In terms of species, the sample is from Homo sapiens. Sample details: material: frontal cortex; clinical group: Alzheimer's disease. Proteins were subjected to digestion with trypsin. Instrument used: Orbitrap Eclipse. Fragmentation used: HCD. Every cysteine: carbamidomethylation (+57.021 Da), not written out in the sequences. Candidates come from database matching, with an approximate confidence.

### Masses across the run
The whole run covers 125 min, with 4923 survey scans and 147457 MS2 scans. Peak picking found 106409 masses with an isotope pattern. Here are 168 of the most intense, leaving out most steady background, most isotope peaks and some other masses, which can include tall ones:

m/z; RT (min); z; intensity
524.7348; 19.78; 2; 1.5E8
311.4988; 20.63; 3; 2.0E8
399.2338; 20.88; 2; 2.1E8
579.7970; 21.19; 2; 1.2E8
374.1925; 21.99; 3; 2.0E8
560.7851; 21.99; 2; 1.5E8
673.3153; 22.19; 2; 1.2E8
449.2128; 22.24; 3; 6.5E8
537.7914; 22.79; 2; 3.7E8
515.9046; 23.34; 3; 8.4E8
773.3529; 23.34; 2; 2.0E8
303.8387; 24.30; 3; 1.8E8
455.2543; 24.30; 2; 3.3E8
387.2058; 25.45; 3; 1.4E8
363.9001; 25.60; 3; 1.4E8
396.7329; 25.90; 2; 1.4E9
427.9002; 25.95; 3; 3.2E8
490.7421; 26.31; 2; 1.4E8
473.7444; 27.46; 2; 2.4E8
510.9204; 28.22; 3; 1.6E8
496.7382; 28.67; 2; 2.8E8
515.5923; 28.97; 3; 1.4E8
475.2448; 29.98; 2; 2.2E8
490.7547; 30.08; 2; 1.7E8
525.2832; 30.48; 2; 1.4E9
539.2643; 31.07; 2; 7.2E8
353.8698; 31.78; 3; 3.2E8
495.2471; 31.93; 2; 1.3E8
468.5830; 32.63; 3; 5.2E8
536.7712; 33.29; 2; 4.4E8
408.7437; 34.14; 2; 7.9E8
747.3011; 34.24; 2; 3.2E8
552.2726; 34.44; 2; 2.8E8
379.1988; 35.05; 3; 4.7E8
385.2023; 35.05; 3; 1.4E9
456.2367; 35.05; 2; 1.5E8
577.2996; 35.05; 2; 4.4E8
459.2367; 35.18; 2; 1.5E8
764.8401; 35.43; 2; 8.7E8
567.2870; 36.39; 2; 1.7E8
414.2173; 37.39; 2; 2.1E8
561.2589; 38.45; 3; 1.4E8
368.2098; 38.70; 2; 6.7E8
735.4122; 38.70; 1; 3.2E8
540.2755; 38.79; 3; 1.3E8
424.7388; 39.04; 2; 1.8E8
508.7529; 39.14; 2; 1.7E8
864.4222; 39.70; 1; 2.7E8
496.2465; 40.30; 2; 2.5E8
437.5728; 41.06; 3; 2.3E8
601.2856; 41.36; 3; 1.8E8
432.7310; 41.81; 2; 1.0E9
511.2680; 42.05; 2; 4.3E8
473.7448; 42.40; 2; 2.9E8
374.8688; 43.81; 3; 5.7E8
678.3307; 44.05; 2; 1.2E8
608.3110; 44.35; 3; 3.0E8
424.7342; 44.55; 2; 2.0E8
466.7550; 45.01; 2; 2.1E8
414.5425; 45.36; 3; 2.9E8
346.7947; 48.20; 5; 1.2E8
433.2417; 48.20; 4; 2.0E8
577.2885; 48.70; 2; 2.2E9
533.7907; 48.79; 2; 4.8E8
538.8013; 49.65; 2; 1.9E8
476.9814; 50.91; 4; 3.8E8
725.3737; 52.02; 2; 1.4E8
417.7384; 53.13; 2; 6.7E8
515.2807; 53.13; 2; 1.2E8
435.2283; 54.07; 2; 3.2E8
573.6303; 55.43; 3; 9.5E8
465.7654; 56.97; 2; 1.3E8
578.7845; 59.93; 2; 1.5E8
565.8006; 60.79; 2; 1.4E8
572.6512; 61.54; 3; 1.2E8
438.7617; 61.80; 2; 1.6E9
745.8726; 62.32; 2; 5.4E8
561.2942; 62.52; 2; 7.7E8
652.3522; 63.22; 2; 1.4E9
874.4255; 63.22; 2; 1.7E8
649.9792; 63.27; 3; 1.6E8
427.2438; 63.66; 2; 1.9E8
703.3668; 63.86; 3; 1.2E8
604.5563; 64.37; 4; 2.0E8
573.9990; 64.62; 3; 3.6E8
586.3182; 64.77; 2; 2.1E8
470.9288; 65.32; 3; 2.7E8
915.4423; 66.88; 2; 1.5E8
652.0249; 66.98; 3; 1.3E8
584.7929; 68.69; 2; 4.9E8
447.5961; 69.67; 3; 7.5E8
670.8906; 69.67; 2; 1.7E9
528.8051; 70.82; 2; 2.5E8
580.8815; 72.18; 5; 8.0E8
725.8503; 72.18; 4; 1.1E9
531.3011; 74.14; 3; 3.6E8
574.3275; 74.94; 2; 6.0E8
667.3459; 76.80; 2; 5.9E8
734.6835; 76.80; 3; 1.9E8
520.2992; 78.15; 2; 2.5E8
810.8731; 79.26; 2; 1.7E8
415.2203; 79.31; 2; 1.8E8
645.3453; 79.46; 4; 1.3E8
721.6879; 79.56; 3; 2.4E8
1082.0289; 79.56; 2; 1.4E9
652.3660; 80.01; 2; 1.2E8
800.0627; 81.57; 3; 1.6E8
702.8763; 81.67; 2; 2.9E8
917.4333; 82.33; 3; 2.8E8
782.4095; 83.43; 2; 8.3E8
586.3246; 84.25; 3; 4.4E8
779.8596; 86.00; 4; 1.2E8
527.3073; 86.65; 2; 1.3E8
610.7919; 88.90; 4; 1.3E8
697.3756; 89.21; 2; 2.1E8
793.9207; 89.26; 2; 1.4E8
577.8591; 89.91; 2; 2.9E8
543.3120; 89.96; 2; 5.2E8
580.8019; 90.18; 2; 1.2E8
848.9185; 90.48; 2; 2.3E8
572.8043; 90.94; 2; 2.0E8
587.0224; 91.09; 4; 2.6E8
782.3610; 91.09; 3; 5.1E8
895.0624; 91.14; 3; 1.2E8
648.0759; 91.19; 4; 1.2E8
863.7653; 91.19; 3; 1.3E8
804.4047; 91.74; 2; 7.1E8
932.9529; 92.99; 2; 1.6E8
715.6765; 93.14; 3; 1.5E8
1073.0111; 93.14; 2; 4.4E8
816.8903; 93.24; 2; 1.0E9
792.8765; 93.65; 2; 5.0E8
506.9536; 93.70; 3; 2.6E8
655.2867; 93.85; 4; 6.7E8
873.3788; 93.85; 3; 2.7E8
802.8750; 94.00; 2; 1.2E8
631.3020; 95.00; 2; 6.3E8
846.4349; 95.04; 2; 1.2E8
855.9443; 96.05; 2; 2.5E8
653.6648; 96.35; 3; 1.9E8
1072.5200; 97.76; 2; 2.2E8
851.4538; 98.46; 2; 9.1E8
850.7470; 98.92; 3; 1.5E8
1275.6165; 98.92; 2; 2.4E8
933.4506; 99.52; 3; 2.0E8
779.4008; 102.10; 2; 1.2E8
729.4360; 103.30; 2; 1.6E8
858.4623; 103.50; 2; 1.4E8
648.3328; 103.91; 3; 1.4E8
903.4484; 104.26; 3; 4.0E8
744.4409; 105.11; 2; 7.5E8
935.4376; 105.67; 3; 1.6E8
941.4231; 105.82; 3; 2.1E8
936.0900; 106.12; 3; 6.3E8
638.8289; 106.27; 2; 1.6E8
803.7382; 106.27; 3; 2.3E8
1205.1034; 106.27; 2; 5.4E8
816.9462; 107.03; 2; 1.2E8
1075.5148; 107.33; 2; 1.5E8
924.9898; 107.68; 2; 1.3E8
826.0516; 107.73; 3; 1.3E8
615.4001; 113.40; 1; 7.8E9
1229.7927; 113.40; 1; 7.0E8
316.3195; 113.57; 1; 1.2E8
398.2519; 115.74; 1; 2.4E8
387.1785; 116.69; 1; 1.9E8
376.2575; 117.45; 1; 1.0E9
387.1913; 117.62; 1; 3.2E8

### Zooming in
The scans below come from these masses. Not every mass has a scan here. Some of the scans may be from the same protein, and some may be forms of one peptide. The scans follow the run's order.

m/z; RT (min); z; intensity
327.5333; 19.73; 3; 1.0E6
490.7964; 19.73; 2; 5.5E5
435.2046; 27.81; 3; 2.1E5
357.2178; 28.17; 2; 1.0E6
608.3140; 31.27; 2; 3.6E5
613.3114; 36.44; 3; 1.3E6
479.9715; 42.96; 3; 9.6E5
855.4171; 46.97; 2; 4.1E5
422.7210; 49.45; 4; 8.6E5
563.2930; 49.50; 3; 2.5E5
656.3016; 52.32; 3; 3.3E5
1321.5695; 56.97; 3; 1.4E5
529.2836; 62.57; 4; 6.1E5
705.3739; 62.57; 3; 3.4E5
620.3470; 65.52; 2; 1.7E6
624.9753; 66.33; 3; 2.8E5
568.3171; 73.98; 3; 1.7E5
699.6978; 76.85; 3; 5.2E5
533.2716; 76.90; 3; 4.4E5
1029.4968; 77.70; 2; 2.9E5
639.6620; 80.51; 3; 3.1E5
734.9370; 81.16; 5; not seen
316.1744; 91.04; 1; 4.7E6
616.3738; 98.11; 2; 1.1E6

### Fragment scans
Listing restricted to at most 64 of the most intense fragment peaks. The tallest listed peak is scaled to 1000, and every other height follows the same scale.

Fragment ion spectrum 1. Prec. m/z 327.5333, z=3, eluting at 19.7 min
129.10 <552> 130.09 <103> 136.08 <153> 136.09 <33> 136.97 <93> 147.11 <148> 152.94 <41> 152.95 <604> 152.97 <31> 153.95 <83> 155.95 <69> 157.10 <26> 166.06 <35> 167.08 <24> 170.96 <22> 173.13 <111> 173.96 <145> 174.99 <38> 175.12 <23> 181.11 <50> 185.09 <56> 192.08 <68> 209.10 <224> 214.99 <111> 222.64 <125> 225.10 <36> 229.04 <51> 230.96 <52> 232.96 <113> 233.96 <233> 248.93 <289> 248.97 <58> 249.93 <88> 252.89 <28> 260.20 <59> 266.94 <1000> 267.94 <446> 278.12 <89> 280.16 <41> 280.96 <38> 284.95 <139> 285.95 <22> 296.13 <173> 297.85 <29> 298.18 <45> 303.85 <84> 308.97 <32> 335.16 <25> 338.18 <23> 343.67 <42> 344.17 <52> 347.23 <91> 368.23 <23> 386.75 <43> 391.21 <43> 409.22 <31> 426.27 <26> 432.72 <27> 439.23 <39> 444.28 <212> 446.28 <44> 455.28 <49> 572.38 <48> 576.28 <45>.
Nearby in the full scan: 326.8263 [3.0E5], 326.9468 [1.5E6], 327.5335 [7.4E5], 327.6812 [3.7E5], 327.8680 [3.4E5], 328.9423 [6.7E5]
Labelled peaks:
147.11: y1
260.20: y2
347.23: y3
444.28: y4
222.64: y4^2
572.38: y5
386.75: y7^2
455.28: y8^2
303.85: y8^3
209.10: b2
296.13: b3
409.22: b4
129.10: y1-18
130.09: y1-17
426.27: y4-18
446.28: y8-18^2
278.12: b3-18
391.21: b4-18
181.11: a2
280.16: PSI-18 internal
298.18: PSI internal
338.18: HSL internal
Shortlist:
* AHSLKPSIK [high, 99%]
Protein: MAP kinase-activating death domain protein (MADD, Q8WXG6)

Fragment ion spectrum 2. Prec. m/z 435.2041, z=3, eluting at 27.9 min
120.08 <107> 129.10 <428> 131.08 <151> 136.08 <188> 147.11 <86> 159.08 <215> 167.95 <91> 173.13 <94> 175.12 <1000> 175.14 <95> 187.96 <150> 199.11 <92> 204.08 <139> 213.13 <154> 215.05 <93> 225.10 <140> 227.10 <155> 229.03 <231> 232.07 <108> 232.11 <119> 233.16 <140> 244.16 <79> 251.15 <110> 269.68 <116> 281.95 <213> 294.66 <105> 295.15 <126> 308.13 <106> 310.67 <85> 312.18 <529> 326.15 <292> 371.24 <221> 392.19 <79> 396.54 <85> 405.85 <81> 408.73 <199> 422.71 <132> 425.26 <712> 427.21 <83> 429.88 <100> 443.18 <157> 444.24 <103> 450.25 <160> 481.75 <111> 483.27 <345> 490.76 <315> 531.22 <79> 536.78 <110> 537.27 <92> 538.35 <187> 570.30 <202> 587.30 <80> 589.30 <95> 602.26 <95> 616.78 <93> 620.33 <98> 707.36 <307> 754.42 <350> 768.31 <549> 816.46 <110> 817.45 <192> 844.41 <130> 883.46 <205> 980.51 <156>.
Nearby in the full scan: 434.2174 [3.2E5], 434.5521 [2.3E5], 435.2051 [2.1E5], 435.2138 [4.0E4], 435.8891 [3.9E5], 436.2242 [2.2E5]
Labelled peaks:
175.12: y1
570.30: y4
707.36: y5
844.41: y6
422.71: y6^2
536.78: y8^2
616.78: y9^2
232.07: b2
204.08: a2
120.08: Imm-F
Shortlist:
* ACVEHHTFFR [high, 99%]
Protein: Tyrosine-protein phosphatase non-receptor type 4 (PTPN4, P29074)
Probable co-eluting peptide: TSHPETDILHR, 3+, precursor 435.89. Ions: y2 312.18, b3 326.15, y3 425.26, y4 538.35, y6 754.42, b7 768.31, y7 883.46, y8 980.51

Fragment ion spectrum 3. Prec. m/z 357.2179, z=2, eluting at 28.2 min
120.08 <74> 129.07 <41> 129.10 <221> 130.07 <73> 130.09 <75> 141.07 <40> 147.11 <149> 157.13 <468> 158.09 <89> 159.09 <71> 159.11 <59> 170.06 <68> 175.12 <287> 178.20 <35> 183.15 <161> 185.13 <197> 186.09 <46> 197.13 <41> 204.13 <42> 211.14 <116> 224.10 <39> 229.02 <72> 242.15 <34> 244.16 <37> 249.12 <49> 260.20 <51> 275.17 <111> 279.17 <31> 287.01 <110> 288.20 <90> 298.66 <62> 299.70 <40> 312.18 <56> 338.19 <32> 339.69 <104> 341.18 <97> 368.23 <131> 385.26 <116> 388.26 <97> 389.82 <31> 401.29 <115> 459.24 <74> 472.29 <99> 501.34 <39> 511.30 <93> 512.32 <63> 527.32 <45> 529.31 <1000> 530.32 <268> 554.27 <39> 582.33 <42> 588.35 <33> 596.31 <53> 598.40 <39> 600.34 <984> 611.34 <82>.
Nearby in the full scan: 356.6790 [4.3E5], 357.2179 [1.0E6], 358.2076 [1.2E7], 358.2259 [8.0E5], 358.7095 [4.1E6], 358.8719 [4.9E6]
Labelled peaks:
175.12: y1
288.20: y2
385.26: y3
472.29: y4
529.31: y5
600.34: y6
185.13: b2
242.15: b3
158.09: y1-17
368.23: y3-17
511.30: y5-18
582.33: y6-18
157.13: a2
129.07: AG internal
183.15: PI-28 internal
211.14: PI internal
Shortlist:
* LAGSPIR [high, 99%]
Protein: MAP kinase-activating death domain protein (MADD, Q8WXG6)

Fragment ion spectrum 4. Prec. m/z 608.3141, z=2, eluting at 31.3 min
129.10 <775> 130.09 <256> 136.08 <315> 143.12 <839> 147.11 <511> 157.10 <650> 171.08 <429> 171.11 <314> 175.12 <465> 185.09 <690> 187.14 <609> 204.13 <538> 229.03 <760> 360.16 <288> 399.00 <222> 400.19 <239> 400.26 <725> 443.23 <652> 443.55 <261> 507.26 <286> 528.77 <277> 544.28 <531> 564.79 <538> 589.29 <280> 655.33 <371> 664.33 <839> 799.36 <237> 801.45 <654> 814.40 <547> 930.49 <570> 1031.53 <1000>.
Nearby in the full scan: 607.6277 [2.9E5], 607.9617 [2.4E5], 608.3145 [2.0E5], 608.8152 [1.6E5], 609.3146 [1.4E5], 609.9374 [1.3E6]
Labelled peaks:
147.11: y1
204.13: y2
400.26: y4
801.45: y8
930.49: y9
1031.53: y10
564.79: y11^2
185.09: b2
129.10: y1-18
130.09: y1-17
507.26: y10-18^2
799.36: b8-17
157.10: a2
Shortlist:
* SPTESVNTPVGK [high, 99%]
Protein: MAP kinase-activating death domain protein (MADD, Q8WXG6)

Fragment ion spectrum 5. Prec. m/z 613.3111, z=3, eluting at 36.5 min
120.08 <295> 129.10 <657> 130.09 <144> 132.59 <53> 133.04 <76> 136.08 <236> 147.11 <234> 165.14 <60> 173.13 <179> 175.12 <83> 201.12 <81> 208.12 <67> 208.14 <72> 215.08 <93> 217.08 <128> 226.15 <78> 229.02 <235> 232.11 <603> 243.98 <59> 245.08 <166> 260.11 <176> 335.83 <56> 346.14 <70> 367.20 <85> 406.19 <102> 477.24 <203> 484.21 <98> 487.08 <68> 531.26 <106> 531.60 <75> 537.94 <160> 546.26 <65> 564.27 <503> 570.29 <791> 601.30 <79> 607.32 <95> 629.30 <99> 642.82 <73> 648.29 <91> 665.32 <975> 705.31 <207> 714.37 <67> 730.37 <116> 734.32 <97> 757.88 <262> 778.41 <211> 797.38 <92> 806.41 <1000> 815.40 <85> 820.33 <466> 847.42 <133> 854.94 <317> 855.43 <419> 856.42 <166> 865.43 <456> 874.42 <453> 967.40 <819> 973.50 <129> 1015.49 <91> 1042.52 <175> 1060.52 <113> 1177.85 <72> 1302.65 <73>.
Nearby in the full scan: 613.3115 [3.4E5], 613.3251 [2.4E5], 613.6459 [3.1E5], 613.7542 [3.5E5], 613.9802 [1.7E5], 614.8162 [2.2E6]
Labelled peaks:
175.12: y1
477.24: y4
564.27: y5
665.32: y6
778.41: y7
865.43: y8
730.37: b7
874.42: b9
973.50: b10
1060.52: b11
546.26: y5-18
648.29: y6-17
847.42: y8-18
856.42: b9-18
1042.52: b11-18
Shortlist:
* KSQISADSGVSLTSSSQR [high, 99%]
Protein: MAP kinase-activating death domain protein (MADD, Q8WXG6)

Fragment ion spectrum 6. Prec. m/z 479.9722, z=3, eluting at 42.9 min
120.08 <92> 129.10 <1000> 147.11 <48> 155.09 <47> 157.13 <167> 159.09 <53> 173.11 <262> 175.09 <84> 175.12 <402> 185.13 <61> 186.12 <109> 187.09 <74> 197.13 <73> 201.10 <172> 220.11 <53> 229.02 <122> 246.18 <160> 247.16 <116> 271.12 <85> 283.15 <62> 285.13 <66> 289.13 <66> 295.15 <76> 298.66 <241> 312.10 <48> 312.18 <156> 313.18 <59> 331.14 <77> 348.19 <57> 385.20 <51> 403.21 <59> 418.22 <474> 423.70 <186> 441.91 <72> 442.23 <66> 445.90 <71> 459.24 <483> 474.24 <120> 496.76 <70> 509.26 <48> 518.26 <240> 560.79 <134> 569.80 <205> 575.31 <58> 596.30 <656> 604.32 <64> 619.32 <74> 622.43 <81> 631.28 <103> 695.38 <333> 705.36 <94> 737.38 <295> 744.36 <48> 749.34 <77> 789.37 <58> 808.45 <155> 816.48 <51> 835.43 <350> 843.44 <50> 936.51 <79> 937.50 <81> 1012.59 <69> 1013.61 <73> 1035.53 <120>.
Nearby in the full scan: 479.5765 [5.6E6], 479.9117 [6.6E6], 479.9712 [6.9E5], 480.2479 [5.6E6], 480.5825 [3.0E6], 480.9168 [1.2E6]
Labelled peaks:
147.11: y1
246.18: y2
604.32: y5
816.48: y7
1012.59: y9
185.13: b2
622.43: b6
129.10: y1-18
157.13: a2
1013.61: y9 iso1
Shortlist:
* AIIKPVIVDKDVK [fairly high, 90%]
Protein: Leucine zipper protein 1 (LUZP1, Q86V48)

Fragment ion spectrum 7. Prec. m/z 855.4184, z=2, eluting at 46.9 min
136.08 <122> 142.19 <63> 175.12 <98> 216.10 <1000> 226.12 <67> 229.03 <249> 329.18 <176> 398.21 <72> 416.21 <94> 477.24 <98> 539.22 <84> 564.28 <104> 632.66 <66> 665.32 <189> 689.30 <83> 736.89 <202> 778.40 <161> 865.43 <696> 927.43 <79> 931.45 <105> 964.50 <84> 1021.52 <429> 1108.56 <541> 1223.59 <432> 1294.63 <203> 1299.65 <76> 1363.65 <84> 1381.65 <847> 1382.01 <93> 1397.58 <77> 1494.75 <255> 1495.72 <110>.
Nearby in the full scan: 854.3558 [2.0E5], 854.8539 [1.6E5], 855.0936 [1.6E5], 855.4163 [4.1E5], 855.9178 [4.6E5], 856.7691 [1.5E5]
Compared with scan 5, the neutral mass is about 128.09 Da lighter. The peaks in common include scan 5's y1, y4, y5, y6, y7 and y8.
Labelled peaks:
175.12: y1
477.24: y4
564.28: y5
665.32: y6
778.40: y7
865.43: y8
964.50: y9
1021.52: y10
1108.56: y11
1223.59: y12
1294.63: y13
1381.65: y14
1494.75: y15
216.10: b2
329.18: b3
416.21: b4
689.30: b7
1363.65: y14-18
398.21: b4-18
Shortlist:
* SQISADSGVSLTSSSQR [high, 99%]
Protein: MAP kinase-activating death domain protein (MADD, Q8WXG6)

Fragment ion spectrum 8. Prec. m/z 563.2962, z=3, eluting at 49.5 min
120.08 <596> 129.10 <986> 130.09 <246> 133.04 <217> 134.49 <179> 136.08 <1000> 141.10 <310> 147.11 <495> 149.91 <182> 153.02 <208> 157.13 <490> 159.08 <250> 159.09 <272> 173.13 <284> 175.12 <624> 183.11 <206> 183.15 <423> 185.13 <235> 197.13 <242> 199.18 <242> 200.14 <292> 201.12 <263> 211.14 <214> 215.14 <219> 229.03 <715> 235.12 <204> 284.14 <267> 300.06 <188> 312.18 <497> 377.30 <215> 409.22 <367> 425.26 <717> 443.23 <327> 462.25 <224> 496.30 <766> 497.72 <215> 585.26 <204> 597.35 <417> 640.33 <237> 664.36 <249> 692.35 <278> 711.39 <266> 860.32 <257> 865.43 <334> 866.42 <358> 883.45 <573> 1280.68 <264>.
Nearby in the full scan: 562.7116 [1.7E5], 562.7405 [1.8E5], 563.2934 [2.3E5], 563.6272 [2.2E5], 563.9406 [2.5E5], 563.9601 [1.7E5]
Labelled peaks:
175.12: y1
312.18: y2
425.26: y3
496.30: y4
597.35: y5
711.39: y6
883.45: y8
640.33: y11^2
185.13: b2
409.22: b4
692.35: b6
865.43: y8-18
866.42: y8-17
157.13: a2
664.36: a6
159.09: Imm-W
Shortlist:
* ALSHPWIDGNTALHR [fairly high, 90%]
Protein: Calcium/calmodulin-dependent protein kinase type 1G (CAMK1G, Q96NX5)

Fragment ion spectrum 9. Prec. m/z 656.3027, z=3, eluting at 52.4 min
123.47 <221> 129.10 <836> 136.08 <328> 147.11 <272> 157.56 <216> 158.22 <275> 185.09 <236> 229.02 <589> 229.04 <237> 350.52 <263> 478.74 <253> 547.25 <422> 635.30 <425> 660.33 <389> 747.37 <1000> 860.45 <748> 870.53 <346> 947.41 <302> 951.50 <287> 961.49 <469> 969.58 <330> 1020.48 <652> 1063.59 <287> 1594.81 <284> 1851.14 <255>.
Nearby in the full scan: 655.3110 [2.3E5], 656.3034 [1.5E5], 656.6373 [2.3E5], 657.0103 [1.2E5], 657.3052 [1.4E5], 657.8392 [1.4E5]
Labelled peaks:
547.25: y4
660.33: y5
747.37: y6
860.45: y7
1020.48: y8
947.41: b8
Shortlist:
* SKNDCTQLCLSLNEER [fairly high, 90%]
Protein: Leucine zipper protein 1 (LUZP1, Q86V48)

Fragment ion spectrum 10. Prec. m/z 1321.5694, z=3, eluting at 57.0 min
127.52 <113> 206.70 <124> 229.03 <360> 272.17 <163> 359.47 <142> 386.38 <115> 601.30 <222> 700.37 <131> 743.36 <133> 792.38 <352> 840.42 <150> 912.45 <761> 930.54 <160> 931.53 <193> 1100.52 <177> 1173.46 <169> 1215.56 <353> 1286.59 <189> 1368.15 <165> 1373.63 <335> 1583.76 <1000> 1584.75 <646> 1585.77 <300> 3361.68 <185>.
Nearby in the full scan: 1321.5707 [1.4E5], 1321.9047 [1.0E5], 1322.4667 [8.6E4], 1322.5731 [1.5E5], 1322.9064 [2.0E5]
Labelled peaks:
272.17: y2
601.30: y5
700.37: y6
912.45: y8
1100.52: y10
1215.56: y11
1286.59: y12
1373.63: y13
1583.76: y15
792.38: y15^2
1173.46: b11
Shortlist:
* EGTHATCASEEGGTESSESGSSLQPLSADSTPDVNQSPR [fairly high, 90%]
Protein: MAP kinase-activating death domain protein (MADD, Q8WXG6)

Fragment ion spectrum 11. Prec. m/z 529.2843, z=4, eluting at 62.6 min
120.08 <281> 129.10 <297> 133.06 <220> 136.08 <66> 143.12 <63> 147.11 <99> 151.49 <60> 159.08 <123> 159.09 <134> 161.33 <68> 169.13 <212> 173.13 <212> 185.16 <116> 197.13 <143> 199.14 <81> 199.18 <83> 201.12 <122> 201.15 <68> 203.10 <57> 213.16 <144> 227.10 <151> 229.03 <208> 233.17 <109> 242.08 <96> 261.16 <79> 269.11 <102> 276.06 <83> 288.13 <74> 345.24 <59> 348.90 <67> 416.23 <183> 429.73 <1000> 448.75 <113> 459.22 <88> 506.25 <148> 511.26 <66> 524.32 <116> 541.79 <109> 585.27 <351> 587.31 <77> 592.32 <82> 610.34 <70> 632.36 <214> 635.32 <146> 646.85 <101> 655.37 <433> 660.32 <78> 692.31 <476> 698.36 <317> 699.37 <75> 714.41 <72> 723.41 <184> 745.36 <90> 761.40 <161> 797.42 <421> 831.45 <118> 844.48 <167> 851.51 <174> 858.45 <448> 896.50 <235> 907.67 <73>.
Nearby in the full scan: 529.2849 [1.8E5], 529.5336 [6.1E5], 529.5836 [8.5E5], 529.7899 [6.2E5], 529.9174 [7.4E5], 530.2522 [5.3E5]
Labelled peaks:
147.11: y1
203.10: y3^2
506.25: y4
692.31: y6
511.26: b4
610.34: b5
723.41: b6
851.51: b7
524.32: b9^2
655.37: b11^2
129.10: y1-18
858.45: y15-17^2
592.32: b5-18
646.85: b11-17^2
459.22: PVFD internal
120.08: Imm-F
Shortlist:
* QRPEVIKPVFDLGETEEK [high, 99%]
Protein: MAP kinase-activating death domain protein (MADD, Q8WXG6)

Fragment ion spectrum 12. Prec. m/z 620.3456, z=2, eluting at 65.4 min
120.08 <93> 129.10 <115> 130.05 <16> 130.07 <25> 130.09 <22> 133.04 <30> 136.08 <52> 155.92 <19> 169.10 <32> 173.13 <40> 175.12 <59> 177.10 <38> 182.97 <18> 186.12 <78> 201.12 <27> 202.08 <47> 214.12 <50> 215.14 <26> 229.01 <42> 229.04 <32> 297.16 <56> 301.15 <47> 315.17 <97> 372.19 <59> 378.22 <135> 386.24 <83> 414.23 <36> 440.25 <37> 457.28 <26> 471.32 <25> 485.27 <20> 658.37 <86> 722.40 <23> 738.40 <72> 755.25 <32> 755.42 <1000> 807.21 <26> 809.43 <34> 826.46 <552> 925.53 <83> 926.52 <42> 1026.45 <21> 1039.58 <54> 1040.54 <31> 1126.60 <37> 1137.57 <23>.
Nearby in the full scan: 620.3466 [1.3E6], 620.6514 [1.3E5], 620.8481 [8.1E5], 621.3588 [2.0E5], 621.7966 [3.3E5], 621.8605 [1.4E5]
Labelled peaks:
175.12: y1
658.37: y5
755.42: y6
378.22: y6^2
826.46: y7
925.53: y8
1039.58: y9
1126.60: y10
201.12: b2
315.17: b3
414.23: b4
485.27: b5
738.40: y6-17
809.43: y7-17
297.16: b3-18
173.13: a2
386.24: a4
169.10: AP internal
186.12: NV-28 internal
202.08: SN internal
214.12: NV internal
301.15: SNV internal
372.19: SNVA internal
133.04: Imm-C(cam)
Shortlist:
* LSNVAPPCILR [high, 99%]
Protein: Microtubule-associated protein RP/EB family member 3 (MAPRE3, Q9UPY8)

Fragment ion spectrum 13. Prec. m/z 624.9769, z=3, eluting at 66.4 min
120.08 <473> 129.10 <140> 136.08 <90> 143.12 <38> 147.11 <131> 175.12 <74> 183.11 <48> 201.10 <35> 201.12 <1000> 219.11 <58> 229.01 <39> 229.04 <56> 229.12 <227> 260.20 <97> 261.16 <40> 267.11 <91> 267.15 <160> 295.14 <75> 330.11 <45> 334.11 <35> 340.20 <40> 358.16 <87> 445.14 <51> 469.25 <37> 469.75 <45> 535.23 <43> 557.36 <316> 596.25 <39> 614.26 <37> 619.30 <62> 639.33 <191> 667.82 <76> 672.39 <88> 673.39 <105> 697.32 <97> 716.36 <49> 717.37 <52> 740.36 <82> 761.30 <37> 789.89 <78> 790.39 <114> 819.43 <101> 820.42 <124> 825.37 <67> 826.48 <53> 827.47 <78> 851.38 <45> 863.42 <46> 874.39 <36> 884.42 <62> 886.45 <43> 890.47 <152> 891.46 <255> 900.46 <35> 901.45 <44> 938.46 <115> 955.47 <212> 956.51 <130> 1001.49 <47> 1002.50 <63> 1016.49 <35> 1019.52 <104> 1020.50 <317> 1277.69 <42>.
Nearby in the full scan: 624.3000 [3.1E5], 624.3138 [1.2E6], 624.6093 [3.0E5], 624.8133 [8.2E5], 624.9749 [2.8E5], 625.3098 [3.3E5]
Labelled peaks:
175.12: y1
697.32: y5
825.37: y6
938.46: y7
639.33: y10^2
740.36: y12^2
789.89: y13^2
863.42: y14^2
295.14: b2
790.39: b13-18^2
267.15: a2
619.30: parent-17^3
340.20: PNK internal
120.08: Imm-F
136.08: Imm-Y
Shortlist:
* FFVSDPNKLQEEYTR [high, 99%]
Protein: Tyrosine-protein phosphatase non-receptor type 4 (PTPN4, P29074)
Probable co-eluting peptide: DIEAM(+15.99)DPSILK, 2+, precursor 624.31. Ions: y1 147.11, b2 229.12, y2 260.20, b3 358.16, y5 557.36, y6 672.39, y7 819.43, y8 890.47

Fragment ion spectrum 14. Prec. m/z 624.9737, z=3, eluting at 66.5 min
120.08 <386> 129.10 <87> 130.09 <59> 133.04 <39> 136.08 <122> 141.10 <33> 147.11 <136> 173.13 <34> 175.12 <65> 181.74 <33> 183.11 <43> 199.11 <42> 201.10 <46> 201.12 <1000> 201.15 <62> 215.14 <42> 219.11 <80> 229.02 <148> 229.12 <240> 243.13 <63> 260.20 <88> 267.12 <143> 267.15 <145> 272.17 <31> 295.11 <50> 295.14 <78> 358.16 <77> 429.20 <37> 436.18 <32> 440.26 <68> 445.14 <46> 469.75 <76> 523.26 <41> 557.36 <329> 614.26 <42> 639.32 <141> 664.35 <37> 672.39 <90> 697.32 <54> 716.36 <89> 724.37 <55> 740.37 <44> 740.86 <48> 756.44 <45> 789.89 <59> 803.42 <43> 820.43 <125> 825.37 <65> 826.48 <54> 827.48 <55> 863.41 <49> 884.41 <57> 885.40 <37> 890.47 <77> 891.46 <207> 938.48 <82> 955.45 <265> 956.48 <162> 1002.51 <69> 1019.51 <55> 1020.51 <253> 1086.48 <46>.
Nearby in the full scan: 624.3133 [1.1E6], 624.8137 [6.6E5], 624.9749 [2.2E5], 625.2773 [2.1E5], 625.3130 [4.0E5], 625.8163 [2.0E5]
Same precursor as scan 13 and at about the same time. Shared peaks include that scan's b2, y1, y5, y6, y7, y10^2, y13^2 and y14^2.
Labelled peaks:
175.12: y1
697.32: y5
825.37: y6
938.48: y7
639.32: y10^2
789.89: y13^2
863.41: y14^2
295.14: b2
267.15: a2
120.08: Imm-F
136.08: Imm-Y
Shortlist:
* FFVSDPNKLQEEYTR [high, 99%]
Protein: Tyrosine-protein phosphatase non-receptor type 4 (PTPN4, P29074)
Probable co-eluting peptide: DIEAM(+15.99)DPSILK, 2+, precursor 624.31. Ions: y1 147.11, b2 229.12, y2 260.20, b3 358.16, y5 557.36, y6 672.39, y8 890.47, y9 1019.51

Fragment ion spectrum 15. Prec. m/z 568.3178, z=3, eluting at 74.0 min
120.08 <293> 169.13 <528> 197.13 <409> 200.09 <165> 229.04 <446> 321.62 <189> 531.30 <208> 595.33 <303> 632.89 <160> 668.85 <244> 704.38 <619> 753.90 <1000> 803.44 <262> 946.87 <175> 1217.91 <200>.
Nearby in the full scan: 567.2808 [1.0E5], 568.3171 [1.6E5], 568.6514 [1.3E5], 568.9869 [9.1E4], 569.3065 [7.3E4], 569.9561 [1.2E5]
Labelled peaks:
531.30: y10^2
595.33: y11^2
668.85: y12^2
704.38: y13^2
753.90: y14^2
803.44: y15^2
197.13: b2
169.13: a2
120.08: Imm-F
Shortlist:
* PVVAFQAGSFLASRPR [fairly high, 90%]
Protein: MAP kinase-activating death domain protein (MADD, Q8WXG6)

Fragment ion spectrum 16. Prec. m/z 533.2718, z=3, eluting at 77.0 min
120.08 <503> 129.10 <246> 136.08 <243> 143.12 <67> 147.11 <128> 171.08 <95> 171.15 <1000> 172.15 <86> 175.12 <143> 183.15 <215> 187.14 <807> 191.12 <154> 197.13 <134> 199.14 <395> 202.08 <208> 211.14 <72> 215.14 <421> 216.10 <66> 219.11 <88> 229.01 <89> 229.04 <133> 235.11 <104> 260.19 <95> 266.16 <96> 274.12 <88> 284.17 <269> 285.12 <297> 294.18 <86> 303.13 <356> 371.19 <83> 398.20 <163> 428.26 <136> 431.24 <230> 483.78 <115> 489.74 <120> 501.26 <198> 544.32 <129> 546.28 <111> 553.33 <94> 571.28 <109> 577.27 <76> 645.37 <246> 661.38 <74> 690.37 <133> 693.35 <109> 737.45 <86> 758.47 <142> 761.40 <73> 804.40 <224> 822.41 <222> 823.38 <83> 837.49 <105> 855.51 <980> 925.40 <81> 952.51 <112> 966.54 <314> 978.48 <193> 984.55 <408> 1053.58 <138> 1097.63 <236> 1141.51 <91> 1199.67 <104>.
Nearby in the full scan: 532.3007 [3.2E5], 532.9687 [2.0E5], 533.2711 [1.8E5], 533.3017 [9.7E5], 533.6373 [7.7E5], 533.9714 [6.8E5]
Labelled peaks:
175.12: y1
546.28: y4
693.35: y5
822.41: y6
978.48: y8
489.74: y8^2
571.28: y9^2
215.14: b2
197.13: b2-18
187.14: a2
120.08: Imm-F
136.08: Imm-Y
Shortlist:
* TLELYGVEFHYAR [high, 99%]
Protein: Tyrosine-protein phosphatase non-receptor type 4 (PTPN4, P29074)
Probable co-eluting peptide: VVSNTIEPLTLFHK, 3+, precursor 533.30. Ions: y1 147.11, b2 199.14, y2 284.17, y3 431.24, b5 501.26, y4 544.32, y5 645.37, y7 855.51, y9 1097.63

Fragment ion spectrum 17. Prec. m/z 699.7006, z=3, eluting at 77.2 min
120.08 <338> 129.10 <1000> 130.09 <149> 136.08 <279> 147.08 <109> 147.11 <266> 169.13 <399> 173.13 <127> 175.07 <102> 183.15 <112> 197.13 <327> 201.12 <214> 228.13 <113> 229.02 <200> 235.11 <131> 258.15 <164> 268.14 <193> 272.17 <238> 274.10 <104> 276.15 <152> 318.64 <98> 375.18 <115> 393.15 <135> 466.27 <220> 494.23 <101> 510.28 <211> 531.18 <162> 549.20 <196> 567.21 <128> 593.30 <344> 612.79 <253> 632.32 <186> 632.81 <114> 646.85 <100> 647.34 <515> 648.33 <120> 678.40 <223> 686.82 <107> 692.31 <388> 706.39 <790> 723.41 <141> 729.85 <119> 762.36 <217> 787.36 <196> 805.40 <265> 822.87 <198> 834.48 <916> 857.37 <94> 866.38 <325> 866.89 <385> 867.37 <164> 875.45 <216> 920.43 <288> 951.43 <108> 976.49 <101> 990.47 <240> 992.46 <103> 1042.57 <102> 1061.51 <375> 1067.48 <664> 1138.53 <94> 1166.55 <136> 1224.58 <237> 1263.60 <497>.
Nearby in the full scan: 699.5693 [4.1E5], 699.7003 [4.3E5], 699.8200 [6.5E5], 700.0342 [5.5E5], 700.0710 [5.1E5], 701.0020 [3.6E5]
Compared with scan 11, the neutral mass is about 17.03 Da lighter. Shared peaks include scan 11's y1 and y6. Shifted by that mass, divided by the ion's charge: that scan's b4 to 494.23, b5 to 593.30, b6 to 706.39, b7 to 834.48, b11^2 to 646.85.
Labelled peaks:
147.11: y1
276.15: y2
692.31: y6
805.40: y7
920.43: y8
1067.48: y9
1166.55: y10
1263.60: y11
632.32: y11^2
268.14: b2
494.23: b4
593.30: b5
706.39: b6
834.48: b7
466.27: b8^2
646.85: b11^2
129.10: y1-18
130.09: y1-17
258.15: y2-18
723.41: b13-17^2
678.40: a6
169.13: PV-28 internal
197.13: PV internal
120.08: Imm-F
Shortlist:
* (-17.03)-QRPEVIKPVFDLGETEEK [high, 99%]
Protein: MAP kinase-activating death domain protein (MADD, Q8WXG6)
Probable co-eluting peptide: SSM(+15.99)ASSPISSISADSFYADIDHHTPR, 4+, precursor 699.57. Ions: b2 175.07, y2 272.17, b4 393.15, y4 510.28, b6 567.21, y5 647.34, y6 762.36, y7 875.45, y8 990.47, y9 1061.51, y10 1224.58

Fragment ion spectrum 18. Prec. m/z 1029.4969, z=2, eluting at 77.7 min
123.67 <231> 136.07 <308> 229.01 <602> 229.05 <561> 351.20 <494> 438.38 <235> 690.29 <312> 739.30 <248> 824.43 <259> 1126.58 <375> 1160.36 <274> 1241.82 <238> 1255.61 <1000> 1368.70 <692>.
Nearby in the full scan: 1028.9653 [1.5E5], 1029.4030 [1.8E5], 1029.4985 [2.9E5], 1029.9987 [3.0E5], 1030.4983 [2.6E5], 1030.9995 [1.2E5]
Labelled peaks:
351.20: y3
1126.58: y11
1255.61: y12
1368.70: y13
690.29: b7
Shortlist:
* GTLSDSEIETNSATSTIFGK [low, 60%]
Protein: MAP kinase-activating death domain protein (MADD, Q8WXG6), if the peptide is right

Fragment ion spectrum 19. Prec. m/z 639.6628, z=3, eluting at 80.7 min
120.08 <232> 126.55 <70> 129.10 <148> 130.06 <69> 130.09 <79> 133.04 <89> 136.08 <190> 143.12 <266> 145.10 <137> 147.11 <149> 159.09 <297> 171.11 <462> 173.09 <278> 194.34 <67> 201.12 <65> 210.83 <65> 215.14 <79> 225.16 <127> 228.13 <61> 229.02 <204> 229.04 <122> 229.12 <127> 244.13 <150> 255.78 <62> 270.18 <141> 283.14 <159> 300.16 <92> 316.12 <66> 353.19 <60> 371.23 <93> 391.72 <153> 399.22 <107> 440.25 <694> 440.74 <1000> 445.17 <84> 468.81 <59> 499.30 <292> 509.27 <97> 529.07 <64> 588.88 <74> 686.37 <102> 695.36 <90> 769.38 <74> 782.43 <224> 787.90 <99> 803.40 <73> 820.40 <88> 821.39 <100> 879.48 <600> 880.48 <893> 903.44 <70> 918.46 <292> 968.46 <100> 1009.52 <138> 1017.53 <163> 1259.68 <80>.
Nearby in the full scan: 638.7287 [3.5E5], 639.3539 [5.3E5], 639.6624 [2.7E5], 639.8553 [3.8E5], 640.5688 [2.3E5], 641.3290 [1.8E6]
Labelled peaks:
918.46: y8
1017.53: y9
509.27: y9^2
787.90: y13^2
173.09: b2
244.13: b3
145.10: a2
159.09: Imm-W
Shortlist:
* TAAVWEEIVGESNDKLR [medium, 80%]
Protein: Nucleoporin SEH1 (SEH1L, Q96EE3), if the peptide is right
Probable co-eluting peptide: VAVEPPWPLNR, 2+, precursor 639.35. Ions: b2 171.11, b3 270.18, b4 399.22, y4 499.30, y6 782.43, y7 879.48

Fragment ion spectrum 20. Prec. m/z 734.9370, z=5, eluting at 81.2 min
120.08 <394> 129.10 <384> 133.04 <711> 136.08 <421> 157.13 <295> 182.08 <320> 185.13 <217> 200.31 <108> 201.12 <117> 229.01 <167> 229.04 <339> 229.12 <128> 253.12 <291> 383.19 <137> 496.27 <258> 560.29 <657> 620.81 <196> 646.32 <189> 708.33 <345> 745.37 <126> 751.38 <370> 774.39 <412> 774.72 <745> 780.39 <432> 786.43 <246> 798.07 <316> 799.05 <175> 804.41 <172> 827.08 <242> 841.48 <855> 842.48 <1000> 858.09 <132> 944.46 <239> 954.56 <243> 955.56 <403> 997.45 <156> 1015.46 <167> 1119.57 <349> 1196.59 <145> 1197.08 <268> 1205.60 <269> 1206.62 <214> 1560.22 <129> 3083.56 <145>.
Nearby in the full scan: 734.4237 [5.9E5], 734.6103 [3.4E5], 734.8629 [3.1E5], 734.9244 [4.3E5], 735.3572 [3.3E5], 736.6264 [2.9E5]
Labelled peaks: no ion series assigned
Shortlist: unassigned

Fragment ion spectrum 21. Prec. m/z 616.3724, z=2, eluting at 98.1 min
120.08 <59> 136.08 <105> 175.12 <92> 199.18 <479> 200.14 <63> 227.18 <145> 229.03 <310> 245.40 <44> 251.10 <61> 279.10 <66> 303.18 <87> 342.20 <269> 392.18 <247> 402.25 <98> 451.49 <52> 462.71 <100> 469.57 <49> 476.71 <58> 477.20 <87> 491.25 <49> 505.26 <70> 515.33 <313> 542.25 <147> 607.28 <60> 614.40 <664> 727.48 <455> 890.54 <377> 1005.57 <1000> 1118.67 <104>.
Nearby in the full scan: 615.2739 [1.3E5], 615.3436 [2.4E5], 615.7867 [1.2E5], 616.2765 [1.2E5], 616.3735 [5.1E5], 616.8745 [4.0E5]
Labelled peaks:
175.12: y1
303.18: y3
402.25: y4
515.33: y5
614.40: y6
727.48: y7
890.54: y8
1005.57: y9
1118.67: y10
227.18: b2
342.20: b3
505.26: b4
199.18: a2
251.10: DY-28 internal
279.10: DY internal
392.18: LDY internal
491.25: DYLV internal
136.08: Imm-Y
Shortlist:
* LLDYLVIVGAR [high, 99%]
Protein: MAP kinase-activating death domain protein (MADD, Q8WXG6)

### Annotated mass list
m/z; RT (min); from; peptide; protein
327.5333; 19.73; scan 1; AHSLKPSIK; MADD
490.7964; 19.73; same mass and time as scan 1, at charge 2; AHSLKPSIK; MADD
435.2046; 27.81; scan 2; ACVEHHTFFR; PTPN4
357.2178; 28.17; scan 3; LAGSPIR; MADD
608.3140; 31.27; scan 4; SPTESVNTPVGK; MADD
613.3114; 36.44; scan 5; KSQISADSGVSLTSSSQR; MADD
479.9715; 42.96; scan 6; AIIKPVIVDKDVK; LUZP1
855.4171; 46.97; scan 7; SQISADSGVSLTSSSQR; MADD
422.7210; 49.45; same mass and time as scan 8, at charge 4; ALSHPWIDGNTALHR; CAMK1G
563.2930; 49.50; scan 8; ALSHPWIDGNTALHR; CAMK1G
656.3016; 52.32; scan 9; SKNDCTQLCLSLNEER; LUZP1
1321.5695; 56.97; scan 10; EGTHATCASEEGGTESSESGSSLQPLSADSTPDVNQSPR; MADD
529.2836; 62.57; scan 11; QRPEVIKPVFDLGETEEK; MADD
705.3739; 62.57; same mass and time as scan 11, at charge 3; QRPEVIKPVFDLGETEEK; MADD
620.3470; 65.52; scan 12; LSNVAPPCILR; MAPRE3
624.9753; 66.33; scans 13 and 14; FFVSDPNKLQEEYTR; PTPN4
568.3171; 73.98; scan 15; PVVAFQAGSFLASRPR; MADD
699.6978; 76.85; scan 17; (-17.03)-QRPEVIKPVFDLGETEEK; MADD
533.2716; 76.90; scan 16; TLELYGVEFHYAR; PTPN4
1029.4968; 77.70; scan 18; GTLSDSEIETNSATSTIFGK (uncertain); MADD, if the peptide is right
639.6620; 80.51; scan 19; TAAVWEEIVGESNDKLR (uncertain); SEH1L, if the peptide is right
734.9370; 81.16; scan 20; unlabelled; -
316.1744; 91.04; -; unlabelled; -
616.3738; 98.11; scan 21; LLDYLVIVGAR; MADD

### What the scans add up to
- Scans 1, 3, 4, 5, 7, 10, 11, 15, 17 and 21: 9 peptides of MAP kinase-activating death domain protein (MADD, Q8WXG6). These scans cover residues 11-21, 120-158, 519-534, 1059-1070, 1138-1173, 1256-1264 and 1267-1273 of its 1647 residues. Scan 18 may belong here too.
- Scans 2, 13, 14 and 16: 3 peptides of Tyrosine-protein phosphatase non-receptor type 4 (PTPN4, P29074). These scans cover residues 109-123, 213-225 and 300-309 of its 926 residues.
- Scans 6 and 9: 2 peptides of Leucine zipper protein 1 (LUZP1, Q86V48). These scans cover residues 130-145 and 754-766 of its 1076 residues.